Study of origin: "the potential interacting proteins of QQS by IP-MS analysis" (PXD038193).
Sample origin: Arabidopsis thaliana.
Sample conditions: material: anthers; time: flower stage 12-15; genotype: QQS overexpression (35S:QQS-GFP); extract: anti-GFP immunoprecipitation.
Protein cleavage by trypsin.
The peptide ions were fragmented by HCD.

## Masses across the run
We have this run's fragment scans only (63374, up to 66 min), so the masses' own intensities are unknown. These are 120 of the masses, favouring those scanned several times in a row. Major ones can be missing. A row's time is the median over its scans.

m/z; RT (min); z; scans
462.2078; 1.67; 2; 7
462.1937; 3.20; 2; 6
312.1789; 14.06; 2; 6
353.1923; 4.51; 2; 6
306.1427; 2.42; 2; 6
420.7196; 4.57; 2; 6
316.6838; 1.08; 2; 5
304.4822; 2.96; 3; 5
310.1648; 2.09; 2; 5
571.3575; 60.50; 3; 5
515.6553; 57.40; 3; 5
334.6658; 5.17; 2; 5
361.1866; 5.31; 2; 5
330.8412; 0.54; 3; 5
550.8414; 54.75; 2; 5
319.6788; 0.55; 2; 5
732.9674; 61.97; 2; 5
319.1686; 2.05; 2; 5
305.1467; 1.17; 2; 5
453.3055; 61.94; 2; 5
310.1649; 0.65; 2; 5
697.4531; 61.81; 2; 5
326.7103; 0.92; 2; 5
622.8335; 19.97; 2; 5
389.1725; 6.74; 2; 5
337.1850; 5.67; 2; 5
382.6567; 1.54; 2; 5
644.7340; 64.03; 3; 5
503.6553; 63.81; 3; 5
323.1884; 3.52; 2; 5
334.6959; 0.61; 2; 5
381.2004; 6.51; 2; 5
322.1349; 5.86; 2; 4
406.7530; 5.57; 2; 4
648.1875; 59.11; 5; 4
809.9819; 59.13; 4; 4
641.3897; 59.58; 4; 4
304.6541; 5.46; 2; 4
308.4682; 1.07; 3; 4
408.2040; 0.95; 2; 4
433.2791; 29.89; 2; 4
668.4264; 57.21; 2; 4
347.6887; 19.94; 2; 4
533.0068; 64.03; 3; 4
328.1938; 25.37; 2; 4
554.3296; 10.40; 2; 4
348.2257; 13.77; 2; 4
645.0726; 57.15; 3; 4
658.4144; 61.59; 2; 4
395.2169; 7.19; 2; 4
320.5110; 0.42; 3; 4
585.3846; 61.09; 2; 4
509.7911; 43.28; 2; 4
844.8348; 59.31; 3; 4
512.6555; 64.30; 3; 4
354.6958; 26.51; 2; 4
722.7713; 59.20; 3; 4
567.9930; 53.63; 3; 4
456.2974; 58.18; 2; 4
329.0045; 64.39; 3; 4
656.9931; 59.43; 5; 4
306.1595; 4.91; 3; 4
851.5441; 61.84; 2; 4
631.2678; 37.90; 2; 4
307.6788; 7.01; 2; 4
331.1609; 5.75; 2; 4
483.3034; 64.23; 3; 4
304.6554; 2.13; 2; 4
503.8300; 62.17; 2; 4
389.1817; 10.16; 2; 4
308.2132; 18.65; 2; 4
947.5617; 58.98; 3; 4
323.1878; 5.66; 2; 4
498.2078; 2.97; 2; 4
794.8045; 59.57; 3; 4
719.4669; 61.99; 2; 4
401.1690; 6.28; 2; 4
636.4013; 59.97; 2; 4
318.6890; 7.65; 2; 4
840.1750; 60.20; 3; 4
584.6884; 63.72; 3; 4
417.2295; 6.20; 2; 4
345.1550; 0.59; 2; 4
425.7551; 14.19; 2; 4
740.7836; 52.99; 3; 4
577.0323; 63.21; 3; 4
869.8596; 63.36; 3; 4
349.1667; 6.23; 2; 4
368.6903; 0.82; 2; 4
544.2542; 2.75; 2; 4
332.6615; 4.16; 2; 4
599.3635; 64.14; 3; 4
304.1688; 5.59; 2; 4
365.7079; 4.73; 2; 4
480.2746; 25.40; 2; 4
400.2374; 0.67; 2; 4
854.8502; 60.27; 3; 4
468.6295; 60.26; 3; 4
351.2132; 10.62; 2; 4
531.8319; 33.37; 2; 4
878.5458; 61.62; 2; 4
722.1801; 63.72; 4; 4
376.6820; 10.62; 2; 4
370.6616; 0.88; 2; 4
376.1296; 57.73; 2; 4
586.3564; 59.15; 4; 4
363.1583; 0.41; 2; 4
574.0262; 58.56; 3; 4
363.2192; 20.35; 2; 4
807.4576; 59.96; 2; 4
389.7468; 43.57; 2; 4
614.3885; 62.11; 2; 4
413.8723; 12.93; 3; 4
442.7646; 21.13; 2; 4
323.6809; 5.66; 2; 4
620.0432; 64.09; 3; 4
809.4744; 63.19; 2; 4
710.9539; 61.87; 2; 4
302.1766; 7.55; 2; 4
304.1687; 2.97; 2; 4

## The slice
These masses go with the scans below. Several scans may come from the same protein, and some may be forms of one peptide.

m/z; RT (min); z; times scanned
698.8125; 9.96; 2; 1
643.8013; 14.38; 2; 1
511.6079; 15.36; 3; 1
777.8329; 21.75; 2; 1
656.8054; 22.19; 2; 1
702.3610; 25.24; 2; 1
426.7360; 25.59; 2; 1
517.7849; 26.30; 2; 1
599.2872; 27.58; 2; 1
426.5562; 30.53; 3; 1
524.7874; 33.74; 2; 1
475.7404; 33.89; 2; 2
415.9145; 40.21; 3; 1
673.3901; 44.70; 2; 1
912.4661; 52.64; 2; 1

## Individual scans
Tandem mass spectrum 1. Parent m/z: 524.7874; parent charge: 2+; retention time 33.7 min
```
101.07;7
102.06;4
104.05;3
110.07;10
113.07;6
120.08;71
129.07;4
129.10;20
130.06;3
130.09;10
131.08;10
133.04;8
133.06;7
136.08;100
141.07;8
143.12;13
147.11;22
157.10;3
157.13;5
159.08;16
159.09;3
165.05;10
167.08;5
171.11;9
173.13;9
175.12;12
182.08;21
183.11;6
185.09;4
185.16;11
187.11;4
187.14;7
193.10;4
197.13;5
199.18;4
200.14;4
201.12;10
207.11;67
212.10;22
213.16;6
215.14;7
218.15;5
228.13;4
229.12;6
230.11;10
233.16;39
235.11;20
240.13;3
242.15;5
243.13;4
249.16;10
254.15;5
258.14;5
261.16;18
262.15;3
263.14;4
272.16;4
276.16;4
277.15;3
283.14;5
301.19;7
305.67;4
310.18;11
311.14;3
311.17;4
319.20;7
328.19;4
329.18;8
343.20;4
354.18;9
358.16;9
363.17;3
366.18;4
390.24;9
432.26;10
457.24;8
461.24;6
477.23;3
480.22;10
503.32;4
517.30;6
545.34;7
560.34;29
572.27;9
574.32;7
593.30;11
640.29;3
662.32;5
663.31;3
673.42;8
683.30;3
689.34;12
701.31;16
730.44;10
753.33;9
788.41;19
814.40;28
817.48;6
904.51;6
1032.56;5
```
Match: FLVDIANEK
P(correct): 0.99
Protein: tRNA wybutosine-synthesizing protein 2/3/4 (At4g04670, Q8W4K1)
Peak labels:
m/z 120.08: immonium F
m/z 233.16: a2
m/z 147.11: y1
m/z 129.10: y1-H2O
m/z 788.41: y7
m/z 261.16: b2
m/z 689.34: y6
m/z 130.09: y1-NH3
m/z 457.24: b4-H2O
m/z 574.32: y5
m/z 461.24: y4
m/z 258.14: y2-H2O
m/z 102.06: immonium E
m/z 276.16: y2

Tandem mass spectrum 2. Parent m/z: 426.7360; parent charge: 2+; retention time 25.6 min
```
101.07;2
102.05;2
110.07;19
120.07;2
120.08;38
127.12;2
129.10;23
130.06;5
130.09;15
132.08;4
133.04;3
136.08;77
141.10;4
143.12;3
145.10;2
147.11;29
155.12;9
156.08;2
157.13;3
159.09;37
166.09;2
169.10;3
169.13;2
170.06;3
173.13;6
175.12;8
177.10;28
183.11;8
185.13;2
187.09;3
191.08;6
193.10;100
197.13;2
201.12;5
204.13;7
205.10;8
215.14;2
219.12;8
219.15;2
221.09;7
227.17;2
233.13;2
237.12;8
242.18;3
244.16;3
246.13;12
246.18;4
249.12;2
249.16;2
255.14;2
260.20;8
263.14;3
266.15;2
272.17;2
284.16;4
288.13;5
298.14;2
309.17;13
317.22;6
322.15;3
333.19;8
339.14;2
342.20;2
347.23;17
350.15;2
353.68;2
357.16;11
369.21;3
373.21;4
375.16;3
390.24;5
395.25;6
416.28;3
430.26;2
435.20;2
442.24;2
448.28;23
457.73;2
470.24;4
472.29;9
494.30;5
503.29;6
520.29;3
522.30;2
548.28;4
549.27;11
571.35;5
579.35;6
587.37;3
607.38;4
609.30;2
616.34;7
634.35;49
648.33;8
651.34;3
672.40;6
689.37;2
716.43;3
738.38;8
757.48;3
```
Match: C[Carbamidomethyl]LYVLGK
P(correct): 0.75
Also possible: other 0.25
Protein: Uncharacterized TPR repeat-containing protein At2g32450 (At2g32450, Q8S8L9) (or a close relative), if the peptide is right
Peak labels:
m/z 136.08: immonium Y
m/z 147.11: y1
m/z 129.10: y1-H2O
m/z 130.09: y1-NH3
m/z 246.13: a2
m/z 204.13: y2
m/z 317.22: y3
m/z 579.35: y5
m/z 133.04: a1
m/z 416.28: y4

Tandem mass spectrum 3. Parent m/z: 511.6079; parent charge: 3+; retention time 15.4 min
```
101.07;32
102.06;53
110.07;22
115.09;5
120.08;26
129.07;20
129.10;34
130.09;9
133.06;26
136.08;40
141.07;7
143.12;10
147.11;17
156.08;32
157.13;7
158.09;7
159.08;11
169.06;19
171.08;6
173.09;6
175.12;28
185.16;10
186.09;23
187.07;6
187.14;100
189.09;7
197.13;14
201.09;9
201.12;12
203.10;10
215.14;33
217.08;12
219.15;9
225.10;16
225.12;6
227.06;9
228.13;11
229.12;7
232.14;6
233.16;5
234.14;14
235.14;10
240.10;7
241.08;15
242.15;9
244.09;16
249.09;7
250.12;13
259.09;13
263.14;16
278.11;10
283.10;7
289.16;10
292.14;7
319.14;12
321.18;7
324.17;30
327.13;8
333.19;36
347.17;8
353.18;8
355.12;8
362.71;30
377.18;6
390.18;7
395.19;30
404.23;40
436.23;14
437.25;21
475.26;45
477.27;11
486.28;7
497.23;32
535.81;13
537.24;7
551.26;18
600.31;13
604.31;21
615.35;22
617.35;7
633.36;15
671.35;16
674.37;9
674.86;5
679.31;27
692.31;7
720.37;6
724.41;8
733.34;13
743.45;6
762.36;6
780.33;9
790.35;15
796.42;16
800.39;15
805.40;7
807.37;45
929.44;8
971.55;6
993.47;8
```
Match: GQNYVEVKPQGVSK
P(correct): 0.90
Protein: Alpha,alpha-trehalose-phosphate synthase [UDP-forming] 6 (TPS6, Q94AH8)
Peak labels:
m/z 102.06: immonium E
m/z 136.08: immonium Y
m/z 129.10: y1-H2O
m/z 101.07: immonium Q
m/z 186.09: b2
m/z 615.35: y6
m/z 169.06: b2-NH3
m/z 147.11: y1
m/z 234.14: y2
m/z 535.81: y10 2+
m/z 477.27: y9-H2O 2+
m/z 130.09: y1-NH3
m/z 674.37: y12 2+
m/z 486.28: y9 2+
m/z 283.10: b3-NH3
m/z 617.35: y11 2+
m/z 158.09: a2
m/z 971.55: y9
m/z 743.45: y7
Another precursor seems to contribute: SHVIYAEEEAAGTR, charge 3, m/z 511.58; its peaks: y1 175.12, b2 225.10, b3 324.17, y3 333.19, y4 404.23, b4 437.25, y5 475.26, b5 600.31, y6 604.31, b6 671.35, y7 733.34, b7 800.39, b8 929.44

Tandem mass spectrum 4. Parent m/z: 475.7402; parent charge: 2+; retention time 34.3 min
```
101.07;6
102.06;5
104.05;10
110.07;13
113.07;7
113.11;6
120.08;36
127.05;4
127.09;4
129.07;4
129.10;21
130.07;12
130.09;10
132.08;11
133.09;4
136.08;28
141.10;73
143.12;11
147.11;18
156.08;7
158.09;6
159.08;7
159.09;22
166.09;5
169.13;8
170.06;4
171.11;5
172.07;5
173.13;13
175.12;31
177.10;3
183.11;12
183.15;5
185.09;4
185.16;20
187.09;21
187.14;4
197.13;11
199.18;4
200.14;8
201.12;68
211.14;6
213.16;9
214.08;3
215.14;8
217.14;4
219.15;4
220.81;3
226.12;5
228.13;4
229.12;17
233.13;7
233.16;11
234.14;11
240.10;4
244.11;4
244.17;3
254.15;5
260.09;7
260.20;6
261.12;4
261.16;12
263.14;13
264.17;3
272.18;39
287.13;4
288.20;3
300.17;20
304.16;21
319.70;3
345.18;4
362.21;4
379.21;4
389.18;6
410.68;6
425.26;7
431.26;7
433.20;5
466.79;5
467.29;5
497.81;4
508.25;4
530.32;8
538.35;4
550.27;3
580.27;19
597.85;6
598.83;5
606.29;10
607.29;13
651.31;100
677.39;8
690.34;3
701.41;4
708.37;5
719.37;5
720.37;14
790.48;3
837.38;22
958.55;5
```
Match: LWAFEER
P(correct): 0.99
Protein: NADH dehydrogenase [ubiquinone] iron-sulfur protein 2 (NAD7, P93306)
Peak labels:
m/z 651.31: y5
m/z 272.18: a2
m/z 120.08: immonium F
m/z 175.12: y1
m/z 837.38: y6
m/z 159.09: immonium W
m/z 304.16: y2
m/z 300.17: b2
m/z 580.27: y4
m/z 410.68: y6-NH3 2+
m/z 158.09: y1-NH3
m/z 102.06: immonium E
m/z 433.20: y3
m/z 287.13: y2-NH3

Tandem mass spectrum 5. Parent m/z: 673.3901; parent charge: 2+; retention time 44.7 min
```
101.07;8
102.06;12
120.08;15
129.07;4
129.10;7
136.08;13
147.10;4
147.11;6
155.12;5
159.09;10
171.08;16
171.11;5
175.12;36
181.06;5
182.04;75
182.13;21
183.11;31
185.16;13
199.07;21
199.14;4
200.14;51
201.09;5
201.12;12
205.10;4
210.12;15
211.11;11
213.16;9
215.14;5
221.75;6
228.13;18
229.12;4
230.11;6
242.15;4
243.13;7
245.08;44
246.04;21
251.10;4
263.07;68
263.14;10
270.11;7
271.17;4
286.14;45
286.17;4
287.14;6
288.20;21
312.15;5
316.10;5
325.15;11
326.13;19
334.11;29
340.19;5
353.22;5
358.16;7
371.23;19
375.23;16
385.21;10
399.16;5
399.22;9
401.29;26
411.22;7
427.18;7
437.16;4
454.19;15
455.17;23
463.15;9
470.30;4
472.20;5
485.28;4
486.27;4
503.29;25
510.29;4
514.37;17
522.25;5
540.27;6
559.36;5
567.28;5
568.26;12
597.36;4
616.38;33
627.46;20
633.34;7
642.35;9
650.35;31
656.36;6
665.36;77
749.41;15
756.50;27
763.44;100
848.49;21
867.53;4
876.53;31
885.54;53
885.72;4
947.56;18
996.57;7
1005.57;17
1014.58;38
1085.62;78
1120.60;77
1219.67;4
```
Match: LGDIVVVPATSFK
P(correct): 0.90
Protein: tRNA wybutosine-synthesizing protein 2/3/4 (At4g04670, Q8W4K1)
Peak labels:
m/z 286.14: b3
m/z 650.35: y6
m/z 848.49: y8
m/z 371.23: a4
m/z 947.56: y9
m/z 749.41: y7
m/z 120.08: immonium F
m/z 399.22: b4
m/z 129.10: y1-H2O
m/z 147.11: y1
m/z 171.11: b2
m/z 597.36: b6
Another precursor seems to contribute: DM[Oxidation]AEEELIILR, charge 2, m/z 674.34; its peaks: y1 175.12, b2 263.07, y2 288.20, b3 334.11, y3 401.29, b4 463.15, y4 514.37, y5 627.46, y6 756.50, y7 885.54, y8 1014.58, y9 1085.62

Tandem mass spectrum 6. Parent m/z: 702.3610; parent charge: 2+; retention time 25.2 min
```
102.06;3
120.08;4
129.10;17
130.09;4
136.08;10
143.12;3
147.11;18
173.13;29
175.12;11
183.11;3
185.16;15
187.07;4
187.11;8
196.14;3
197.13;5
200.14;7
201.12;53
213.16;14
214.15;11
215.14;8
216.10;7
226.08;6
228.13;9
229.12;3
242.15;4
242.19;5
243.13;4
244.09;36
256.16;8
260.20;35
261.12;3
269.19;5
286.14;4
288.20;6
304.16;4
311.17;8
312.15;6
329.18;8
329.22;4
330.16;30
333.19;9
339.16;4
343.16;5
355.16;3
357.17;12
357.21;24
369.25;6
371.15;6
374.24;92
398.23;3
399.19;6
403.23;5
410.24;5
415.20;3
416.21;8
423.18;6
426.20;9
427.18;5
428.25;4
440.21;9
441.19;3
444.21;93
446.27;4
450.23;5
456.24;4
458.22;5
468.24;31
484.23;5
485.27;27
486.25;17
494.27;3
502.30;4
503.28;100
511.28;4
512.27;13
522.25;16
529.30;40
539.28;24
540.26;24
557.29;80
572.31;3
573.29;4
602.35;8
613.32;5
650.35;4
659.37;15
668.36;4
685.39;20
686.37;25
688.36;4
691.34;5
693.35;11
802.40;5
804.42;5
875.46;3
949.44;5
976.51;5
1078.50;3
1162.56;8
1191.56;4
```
Match: LVLEM[Oxidation]NGEVVER
P(correct): 0.90
Protein: NADH dehydrogenase [ubiquinone] iron-sulfur protein 2 (NAD7, P93306)
Peak labels:
m/z 485.27: y4-NH3
m/z 185.16: a2
m/z 213.16: b2
m/z 175.12: y1
m/z 693.35: precursor-H2O 2+
m/z 802.40: y7
m/z 949.44: y8
m/z 403.23: y3
m/z 502.30: y4
m/z 1191.56: y10
m/z 688.36: y6
m/z 304.16: y2
m/z 102.06: immonium E

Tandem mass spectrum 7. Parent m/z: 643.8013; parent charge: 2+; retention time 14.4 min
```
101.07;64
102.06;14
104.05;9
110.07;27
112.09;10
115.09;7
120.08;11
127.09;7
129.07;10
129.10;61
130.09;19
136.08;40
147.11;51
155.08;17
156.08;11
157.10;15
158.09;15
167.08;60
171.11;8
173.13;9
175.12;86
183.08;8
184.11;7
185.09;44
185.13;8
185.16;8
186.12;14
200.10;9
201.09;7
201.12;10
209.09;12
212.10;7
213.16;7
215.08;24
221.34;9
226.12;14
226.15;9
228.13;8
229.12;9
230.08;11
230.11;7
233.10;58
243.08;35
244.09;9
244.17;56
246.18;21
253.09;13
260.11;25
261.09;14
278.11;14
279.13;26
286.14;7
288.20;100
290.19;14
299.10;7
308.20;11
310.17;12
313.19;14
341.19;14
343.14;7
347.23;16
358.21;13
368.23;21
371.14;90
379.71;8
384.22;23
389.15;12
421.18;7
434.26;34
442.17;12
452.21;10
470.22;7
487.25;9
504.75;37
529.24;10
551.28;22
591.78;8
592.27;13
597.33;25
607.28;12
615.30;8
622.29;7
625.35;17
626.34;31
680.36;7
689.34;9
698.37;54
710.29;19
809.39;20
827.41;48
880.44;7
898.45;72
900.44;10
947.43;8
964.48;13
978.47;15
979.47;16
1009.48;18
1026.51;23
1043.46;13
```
Match: EMQAETYSTVK
P(correct): 0.99
Protein: Alpha,alpha-trehalose-phosphate synthase [UDP-forming] 6 (TPS6, Q94AH8)
Peak labels:
m/z 371.14: b3-H2O
m/z 898.45: y8
m/z 101.07: immonium Q
m/z 129.10: y1-H2O
m/z 233.10: a2
m/z 698.37: y6
m/z 147.11: y1
m/z 827.41: y7
m/z 136.08: immonium Y
m/z 504.75: y9-H2O 2+
m/z 243.08: b2-H2O
m/z 434.26: y4
m/z 597.33: y5
m/z 1026.51: y9
m/z 246.18: y2
m/z 130.09: y1-NH3
m/z 1009.48: y9-NH3
m/z 347.23: y3
m/z 102.06: a1
m/z 261.09: b2
m/z 389.15: b3
m/z 442.17: b4-H2O
m/z 104.05: immonium M
m/z 880.44: y8-H2O
m/z 680.36: y6-H2O

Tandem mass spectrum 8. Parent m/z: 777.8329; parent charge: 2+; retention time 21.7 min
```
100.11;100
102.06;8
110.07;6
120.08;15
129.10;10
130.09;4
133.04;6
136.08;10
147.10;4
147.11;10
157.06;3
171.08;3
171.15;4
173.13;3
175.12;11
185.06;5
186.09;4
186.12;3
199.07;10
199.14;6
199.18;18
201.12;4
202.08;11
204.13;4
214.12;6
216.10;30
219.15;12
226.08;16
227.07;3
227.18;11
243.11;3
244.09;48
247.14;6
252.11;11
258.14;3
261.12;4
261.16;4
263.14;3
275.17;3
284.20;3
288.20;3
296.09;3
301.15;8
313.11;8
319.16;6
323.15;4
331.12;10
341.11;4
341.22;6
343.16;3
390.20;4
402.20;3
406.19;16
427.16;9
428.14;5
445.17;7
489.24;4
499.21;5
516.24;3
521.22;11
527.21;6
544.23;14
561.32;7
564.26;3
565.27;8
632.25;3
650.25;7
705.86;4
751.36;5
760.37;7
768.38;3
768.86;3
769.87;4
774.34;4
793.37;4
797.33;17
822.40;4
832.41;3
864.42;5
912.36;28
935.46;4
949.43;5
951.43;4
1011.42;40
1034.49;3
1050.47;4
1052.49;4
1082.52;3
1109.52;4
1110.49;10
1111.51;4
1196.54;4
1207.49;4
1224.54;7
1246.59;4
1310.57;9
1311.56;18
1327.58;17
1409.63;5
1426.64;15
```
Match: NESNVVDFEDSGDK
P(correct): 0.98
Protein: Zeaxanthin epoxidase, chloroplastic (ZEP, Q9FGC7)
Peak labels:
m/z 244.09: b2
m/z 1011.42: y9
m/z 216.10: a2
m/z 912.36: y8
m/z 1311.56: y12
m/z 797.33: y7
m/z 226.08: b2-H2O
m/z 406.19: y4
m/z 120.08: immonium F
m/z 544.23: b5
m/z 521.22: y5
m/z 202.08: int. SN
m/z 129.10: y1-H2O
m/z 147.11: y1
m/z 331.12: b3
m/z 1110.49: y10
m/z 427.16: b4-H2O
m/z 313.11: b3-H2O
m/z 301.15: y3-H2O
m/z 102.06: immonium E
m/z 445.17: b4
m/z 1224.54: y11
m/z 319.16: y3
m/z 199.14: int. VV
m/z 214.12: int. NV
m/z 527.21: b5-NH3
m/z 428.14: b4-NH3
m/z 171.15: int. VV-CO
m/z 130.09: y1-NH3
m/z 186.12: int. NV-CO
m/z 227.07: b2-NH3
m/z 632.25: y6-H2O

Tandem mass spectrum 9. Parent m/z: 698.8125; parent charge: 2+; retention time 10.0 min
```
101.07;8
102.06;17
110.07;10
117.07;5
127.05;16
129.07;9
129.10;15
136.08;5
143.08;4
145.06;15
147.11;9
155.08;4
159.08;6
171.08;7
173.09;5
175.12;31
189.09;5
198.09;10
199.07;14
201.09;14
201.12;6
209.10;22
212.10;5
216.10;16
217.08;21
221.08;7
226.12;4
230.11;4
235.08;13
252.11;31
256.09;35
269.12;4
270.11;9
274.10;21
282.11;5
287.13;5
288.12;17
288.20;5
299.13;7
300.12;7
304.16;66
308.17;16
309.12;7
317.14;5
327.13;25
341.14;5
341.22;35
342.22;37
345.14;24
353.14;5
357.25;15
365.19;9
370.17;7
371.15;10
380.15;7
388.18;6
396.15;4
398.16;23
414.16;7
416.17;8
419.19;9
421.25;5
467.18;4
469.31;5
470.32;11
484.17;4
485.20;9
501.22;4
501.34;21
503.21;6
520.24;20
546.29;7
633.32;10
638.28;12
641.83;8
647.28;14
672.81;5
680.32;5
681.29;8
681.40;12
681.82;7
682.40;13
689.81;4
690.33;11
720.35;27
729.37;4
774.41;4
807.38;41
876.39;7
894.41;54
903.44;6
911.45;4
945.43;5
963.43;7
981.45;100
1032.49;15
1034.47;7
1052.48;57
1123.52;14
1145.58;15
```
Match: GSEAASSSSITDER
P(correct): 0.90
Peak labels:
m/z 981.45: y9
m/z 304.16: y2
m/z 1052.48: y10
m/z 894.41: y8
m/z 807.38: y7
m/z 256.09: b3-H2O
m/z 175.12: y1
m/z 720.35: y6
m/z 327.13: b4-H2O
m/z 345.14: b4
m/z 398.16: b5-H2O
m/z 274.10: b3
m/z 217.08: int. SE
m/z 520.24: y4
m/z 102.06: immonium E
m/z 288.12: int. SEA
m/z 127.05: b2-H2O
m/z 145.06: b2
m/z 199.07: int. SE-H2O
m/z 1123.52: y11
m/z 201.09: int. EA
m/z 633.32: y5
m/z 270.11: int. SEA-H2O
m/z 485.20: b6-H2O
m/z 419.19: y3
m/z 416.17: b5
m/z 963.43: y9-H2O
m/z 1034.47: y10-H2O
m/z 503.21: b6
m/z 388.18: a5
m/z 201.12: int. SI
m/z 159.08: int. AS
m/z 317.14: a4
m/z 117.07: a2
m/z 287.13: y2-NH3
m/z 173.09: int. EA-CO
m/z 212.10: int. AAS-H2O
m/z 189.09: int. SE-CO
m/z 689.81: precursor-H2O 2+
m/z 143.08: int. AA
m/z 230.11: int. AAS

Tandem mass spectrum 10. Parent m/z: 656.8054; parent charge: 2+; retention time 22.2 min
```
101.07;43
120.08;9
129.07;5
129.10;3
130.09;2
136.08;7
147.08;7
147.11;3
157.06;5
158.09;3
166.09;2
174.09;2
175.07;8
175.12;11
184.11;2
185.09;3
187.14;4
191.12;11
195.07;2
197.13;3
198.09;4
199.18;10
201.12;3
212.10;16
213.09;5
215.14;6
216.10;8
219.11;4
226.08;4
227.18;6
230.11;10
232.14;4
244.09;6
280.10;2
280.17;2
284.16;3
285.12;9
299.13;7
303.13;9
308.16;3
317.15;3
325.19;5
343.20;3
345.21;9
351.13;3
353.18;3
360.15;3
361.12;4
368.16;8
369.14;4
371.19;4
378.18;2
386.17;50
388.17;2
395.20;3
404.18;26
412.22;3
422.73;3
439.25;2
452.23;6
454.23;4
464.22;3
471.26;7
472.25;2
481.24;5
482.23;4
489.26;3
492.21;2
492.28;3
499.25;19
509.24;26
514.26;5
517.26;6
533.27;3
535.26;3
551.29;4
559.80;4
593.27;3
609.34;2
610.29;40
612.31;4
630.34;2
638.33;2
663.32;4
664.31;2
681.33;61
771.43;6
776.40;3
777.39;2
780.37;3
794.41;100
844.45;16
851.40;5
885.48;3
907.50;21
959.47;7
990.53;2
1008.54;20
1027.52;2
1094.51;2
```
Match: AFNEAC[Carbamidomethyl]QFPTK
P(correct): 0.90
Protein: Polygalacturonase (AN1_LOCUS25050, A0A654GA14)
Peak labels:
m/z 101.07: immonium Q
m/z 191.12: a2
m/z 345.21: y3
m/z 120.08: immonium F
m/z 851.40: y7
m/z 219.11: b2
m/z 492.28: y4
m/z 147.11: y1
m/z 780.37: y6
m/z 129.10: y1-H2O
m/z 130.09: y1-NH3
Another precursor seems to contribute: SSQTILATGGYGR, charge 2, m/z 655.84; its peaks: b2 175.07, y1 175.12, y2 232.14, b3 303.13, y3 395.20, b4 404.18, y4 452.23, y5 509.24, b5 517.26, y6 610.29, b6 630.34, y7 681.33, y8 794.41, y9 907.50, y10 1008.54

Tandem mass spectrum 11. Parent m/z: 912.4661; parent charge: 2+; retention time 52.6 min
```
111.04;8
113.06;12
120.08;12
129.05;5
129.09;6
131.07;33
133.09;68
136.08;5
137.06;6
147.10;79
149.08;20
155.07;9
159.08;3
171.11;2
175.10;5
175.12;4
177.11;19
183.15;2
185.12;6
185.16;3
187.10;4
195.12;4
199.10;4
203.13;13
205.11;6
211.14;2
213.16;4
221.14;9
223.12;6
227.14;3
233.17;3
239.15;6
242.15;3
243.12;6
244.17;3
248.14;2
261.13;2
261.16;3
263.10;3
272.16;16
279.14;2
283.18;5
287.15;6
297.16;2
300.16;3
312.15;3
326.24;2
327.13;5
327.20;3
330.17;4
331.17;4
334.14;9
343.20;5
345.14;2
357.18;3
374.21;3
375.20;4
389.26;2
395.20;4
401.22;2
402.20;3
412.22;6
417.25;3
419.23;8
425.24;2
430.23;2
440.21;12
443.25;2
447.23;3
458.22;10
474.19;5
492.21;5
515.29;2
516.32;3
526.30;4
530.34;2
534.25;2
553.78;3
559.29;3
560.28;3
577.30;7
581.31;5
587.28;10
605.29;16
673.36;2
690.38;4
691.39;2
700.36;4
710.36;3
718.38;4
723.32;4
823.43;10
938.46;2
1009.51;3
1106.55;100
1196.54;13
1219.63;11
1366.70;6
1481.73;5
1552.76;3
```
Match: TGIADFIPADIESVGYR
P(correct): 0.99
Protein: Zeaxanthin epoxidase, chloroplastic (ZEP, Q9FGC7)
Peak labels:
m/z 1106.55: y10
m/z 605.29: b6
m/z 272.16: b3
m/z 120.08: immonium F
m/z 440.21: b5-H2O
m/z 1219.63: y11
m/z 587.28: b6-H2O
m/z 458.22: b5
m/z 823.43: y7
m/z 334.14: int. ADF
m/z 577.30: a6
m/z 1366.70: y12
m/z 581.31: y5
m/z 1481.73: y13
m/z 343.20: b4
m/z 136.08: immonium Y
m/z 718.38: b7
m/z 330.17: int. IES
m/z 175.12: y1
m/z 690.38: a7
m/z 395.20: y3
m/z 700.36: b7-H2O
m/z 357.18: int. GIAD
m/z 553.78: y10 2+
m/z 447.23: int. IADF
m/z 300.16: int. IAD
m/z 159.08: b2
m/z 1552.76: y14
m/z 312.15: int. IES-H2O
m/z 244.17: a3
m/z 242.15: int. GIA
m/z 938.46: y8
m/z 430.23: a5

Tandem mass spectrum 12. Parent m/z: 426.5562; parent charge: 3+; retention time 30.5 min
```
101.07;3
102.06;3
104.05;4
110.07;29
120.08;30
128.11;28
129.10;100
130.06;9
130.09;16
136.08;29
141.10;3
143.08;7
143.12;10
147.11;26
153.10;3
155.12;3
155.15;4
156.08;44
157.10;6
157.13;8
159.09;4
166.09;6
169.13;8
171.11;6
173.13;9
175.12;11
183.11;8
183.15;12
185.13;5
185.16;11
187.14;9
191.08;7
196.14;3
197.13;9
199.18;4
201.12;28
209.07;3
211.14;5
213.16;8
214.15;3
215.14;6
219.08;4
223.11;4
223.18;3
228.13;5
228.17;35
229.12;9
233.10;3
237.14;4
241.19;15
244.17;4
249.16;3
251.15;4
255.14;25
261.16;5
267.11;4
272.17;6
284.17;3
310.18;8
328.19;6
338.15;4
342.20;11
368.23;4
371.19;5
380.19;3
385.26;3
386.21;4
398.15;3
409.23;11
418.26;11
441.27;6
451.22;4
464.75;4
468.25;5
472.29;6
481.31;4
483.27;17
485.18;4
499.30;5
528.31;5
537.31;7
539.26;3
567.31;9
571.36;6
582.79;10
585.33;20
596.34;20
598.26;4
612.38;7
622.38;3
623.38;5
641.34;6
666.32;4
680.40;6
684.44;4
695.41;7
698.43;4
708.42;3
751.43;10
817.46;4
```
Match: LSMEHIVSAYK
P(correct): 0.99
Protein: Alpha,alpha-trehalose-phosphate synthase [UDP-forming] 6 (TPS6, Q94AH8)
Peak labels:
m/z 129.10: y1-H2O
m/z 110.07: immonium H
m/z 136.08: immonium Y
m/z 201.12: b2
m/z 147.11: y1
m/z 130.09: y1-NH3
m/z 409.23: y7 2+
m/z 582.79: y10 2+
m/z 173.13: a2
m/z 567.31: y5
m/z 310.18: y2
m/z 183.11: b2-H2O
m/z 680.40: y6
m/z 468.25: y4
m/z 817.46: y7
m/z 464.75: y8-H2O 2+
m/z 104.05: immonium M
m/z 451.22: y4-NH3
m/z 598.26: b5
m/z 398.15: int. MEH
m/z 102.06: immonium E
m/z 380.19: int. EHI

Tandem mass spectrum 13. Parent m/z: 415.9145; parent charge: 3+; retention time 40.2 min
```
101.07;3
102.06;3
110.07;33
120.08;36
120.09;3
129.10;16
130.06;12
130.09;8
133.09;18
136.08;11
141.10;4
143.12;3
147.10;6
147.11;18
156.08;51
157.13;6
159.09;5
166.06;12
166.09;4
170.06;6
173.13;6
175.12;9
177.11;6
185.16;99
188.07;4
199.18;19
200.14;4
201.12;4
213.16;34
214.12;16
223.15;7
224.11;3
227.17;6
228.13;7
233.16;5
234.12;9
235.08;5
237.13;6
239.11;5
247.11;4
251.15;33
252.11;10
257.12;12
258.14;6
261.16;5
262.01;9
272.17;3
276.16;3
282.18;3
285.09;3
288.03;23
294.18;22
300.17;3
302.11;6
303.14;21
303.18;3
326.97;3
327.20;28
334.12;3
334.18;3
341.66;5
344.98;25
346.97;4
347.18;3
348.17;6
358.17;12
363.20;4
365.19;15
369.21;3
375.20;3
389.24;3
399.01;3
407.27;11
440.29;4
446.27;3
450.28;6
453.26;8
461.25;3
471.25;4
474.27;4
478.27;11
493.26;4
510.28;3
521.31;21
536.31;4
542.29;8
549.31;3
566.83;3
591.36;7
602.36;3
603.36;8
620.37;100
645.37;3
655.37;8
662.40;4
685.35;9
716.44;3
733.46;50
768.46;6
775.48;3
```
Match: ILNHLLALTTH
P(correct): 0.99
Protein: NADH dehydrogenase [ubiquinone] iron-sulfur protein 2 (NAD7, P93306)
Peak labels:
m/z 156.08: y1
m/z 110.07: immonium H
m/z 199.18: a2
m/z 257.12: y2
m/z 358.17: y3
m/z 478.27: b4
m/z 655.37: y6
m/z 542.29: y5
m/z 453.26: y8 2+
m/z 591.36: b5
m/z 768.46: y7
m/z 227.17: b2
m/z 450.28: a4
m/z 239.11: y2-H2O
m/z 471.25: y4
m/z 566.83: y10 2+
m/z 510.28: y9 2+
m/z 461.25: b4-NH3
m/z 775.48: b7

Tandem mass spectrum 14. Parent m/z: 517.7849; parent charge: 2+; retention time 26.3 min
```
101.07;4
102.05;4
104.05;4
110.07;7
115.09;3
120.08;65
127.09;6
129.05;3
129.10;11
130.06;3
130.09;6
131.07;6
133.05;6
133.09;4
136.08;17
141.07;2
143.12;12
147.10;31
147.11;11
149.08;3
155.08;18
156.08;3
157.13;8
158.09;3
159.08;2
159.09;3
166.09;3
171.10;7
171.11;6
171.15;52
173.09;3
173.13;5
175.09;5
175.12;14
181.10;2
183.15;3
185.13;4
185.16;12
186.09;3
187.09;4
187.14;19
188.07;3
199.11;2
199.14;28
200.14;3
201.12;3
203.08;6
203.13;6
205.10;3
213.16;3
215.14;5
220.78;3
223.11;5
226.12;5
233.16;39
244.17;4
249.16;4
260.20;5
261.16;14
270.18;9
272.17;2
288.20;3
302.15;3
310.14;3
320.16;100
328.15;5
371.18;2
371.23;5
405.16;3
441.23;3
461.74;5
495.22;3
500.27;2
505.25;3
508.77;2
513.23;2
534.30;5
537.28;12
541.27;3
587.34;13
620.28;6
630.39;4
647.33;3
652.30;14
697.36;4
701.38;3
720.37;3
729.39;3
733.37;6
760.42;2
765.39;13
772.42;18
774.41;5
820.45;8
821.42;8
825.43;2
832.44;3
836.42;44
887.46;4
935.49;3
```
Match: VVALDQSFR
P(correct): 0.99
Protein: Alpha,alpha-trehalose-phosphate synthase [UDP-forming] 6 (TPS6, Q94AH8)
Peak labels:
m/z 120.08: immonium F
m/z 171.15: a2
m/z 836.42: y7
m/z 199.14: b2
m/z 652.30: y5
m/z 175.12: y1
m/z 765.39: y6
m/z 537.28: y4
m/z 270.18: b3
m/z 101.07: immonium Q
m/z 935.49: y8
m/z 158.09: y1-NH3

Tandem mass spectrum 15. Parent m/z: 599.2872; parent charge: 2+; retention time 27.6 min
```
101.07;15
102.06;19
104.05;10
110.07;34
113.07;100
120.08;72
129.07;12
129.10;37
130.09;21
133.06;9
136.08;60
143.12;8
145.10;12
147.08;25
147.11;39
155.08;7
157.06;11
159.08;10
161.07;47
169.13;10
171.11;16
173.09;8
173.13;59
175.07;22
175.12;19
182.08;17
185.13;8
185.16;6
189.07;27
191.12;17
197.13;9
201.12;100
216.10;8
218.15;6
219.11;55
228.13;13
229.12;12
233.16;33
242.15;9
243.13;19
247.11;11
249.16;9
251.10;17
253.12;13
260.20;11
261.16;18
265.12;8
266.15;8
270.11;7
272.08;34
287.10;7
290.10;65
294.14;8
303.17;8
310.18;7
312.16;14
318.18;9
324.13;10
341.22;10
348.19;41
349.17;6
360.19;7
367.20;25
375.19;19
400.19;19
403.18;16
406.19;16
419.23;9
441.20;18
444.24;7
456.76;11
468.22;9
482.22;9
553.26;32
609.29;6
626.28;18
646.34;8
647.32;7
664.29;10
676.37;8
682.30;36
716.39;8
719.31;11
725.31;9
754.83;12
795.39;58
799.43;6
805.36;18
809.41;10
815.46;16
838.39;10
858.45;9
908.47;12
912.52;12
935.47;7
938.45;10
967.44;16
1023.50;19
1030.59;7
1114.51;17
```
Match: SSDIIEFGSDK
P(correct): 0.99
Protein: Zeaxanthin epoxidase, chloroplastic (ZEP, Q9FGC7)
Peak labels:
m/z 120.08: immonium F
m/z 290.10: b3
m/z 795.39: y7
m/z 147.11: y1
m/z 129.10: y1-H2O
m/z 682.30: y6
m/z 272.08: b3-H2O
m/z 553.26: y5
m/z 147.08: a2
m/z 175.07: b2
m/z 130.09: y1-NH3
m/z 375.19: a4
m/z 1023.50: y9
m/z 102.06: immonium E
m/z 406.19: y4
m/z 403.18: b4
m/z 908.47: y8
m/z 157.06: b2-H2O
m/z 664.29: y6-H2O
m/z 349.17: y3

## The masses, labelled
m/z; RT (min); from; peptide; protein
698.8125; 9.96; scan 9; GSEAASSSSITDER; -
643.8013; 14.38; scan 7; EMQAETYSTVK; TPS6
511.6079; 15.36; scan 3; GQNYVEVKPQGVSK; TPS6
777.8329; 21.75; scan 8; NESNVVDFEDSGDK; ZEP
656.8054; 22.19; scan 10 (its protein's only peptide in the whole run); AFNEAC[Carbamidomethyl]QFPTK; Polygalacturonase (A0A654GA14) (rests on one peptide)
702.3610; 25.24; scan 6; LVLEM[Oxidation]NGEVVER; NAD7
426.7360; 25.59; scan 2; C[Carbamidomethyl]LYVLGK (uncertain); At2g32450 (or a close relative), if the peptide is right
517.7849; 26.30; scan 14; VVALDQSFR; TPS6
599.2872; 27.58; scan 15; SSDIIEFGSDK; ZEP
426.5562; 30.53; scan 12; LSMEHIVSAYK; TPS6
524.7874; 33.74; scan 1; FLVDIANEK; At4g04670
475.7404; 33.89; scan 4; LWAFEER; NAD7
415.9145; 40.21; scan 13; ILNHLLALTTH; NAD7
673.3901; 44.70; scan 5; LGDIVVVPATSFK; At4g04670
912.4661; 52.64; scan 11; TGIADFIPADIESVGYR; ZEP

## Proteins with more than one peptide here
- Scans 1 and 5: 2 peptides of tRNA wybutosine-synthesizing protein 2/3/4 (At4g04670, Q8W4K1). These scans cover residues 185-193 and 740-752 of its 995 residues.
- Scans 3, 7, 12 and 14: 4 peptides of Alpha,alpha-trehalose-phosphate synthase [UDP-forming] 6 (TPS6, Q94AH8). These scans cover residues 398-408, 578-586, 588-598 and 756-769 of its 860 residues.
- Scans 4, 6 and 13: 3 peptides of NADH dehydrogenase [ubiquinone] iron-sulfur protein 2 (NAD7, P93306). These scans cover residues 28-39, 111-121 and 132-138 of its 394 residues.
- Scans 8, 11 and 15: 3 peptides of Zeaxanthin epoxidase, chloroplastic (ZEP, Q9FGC7). These scans cover residues 210-223, 268-284 and 627-637 of its 667 residues.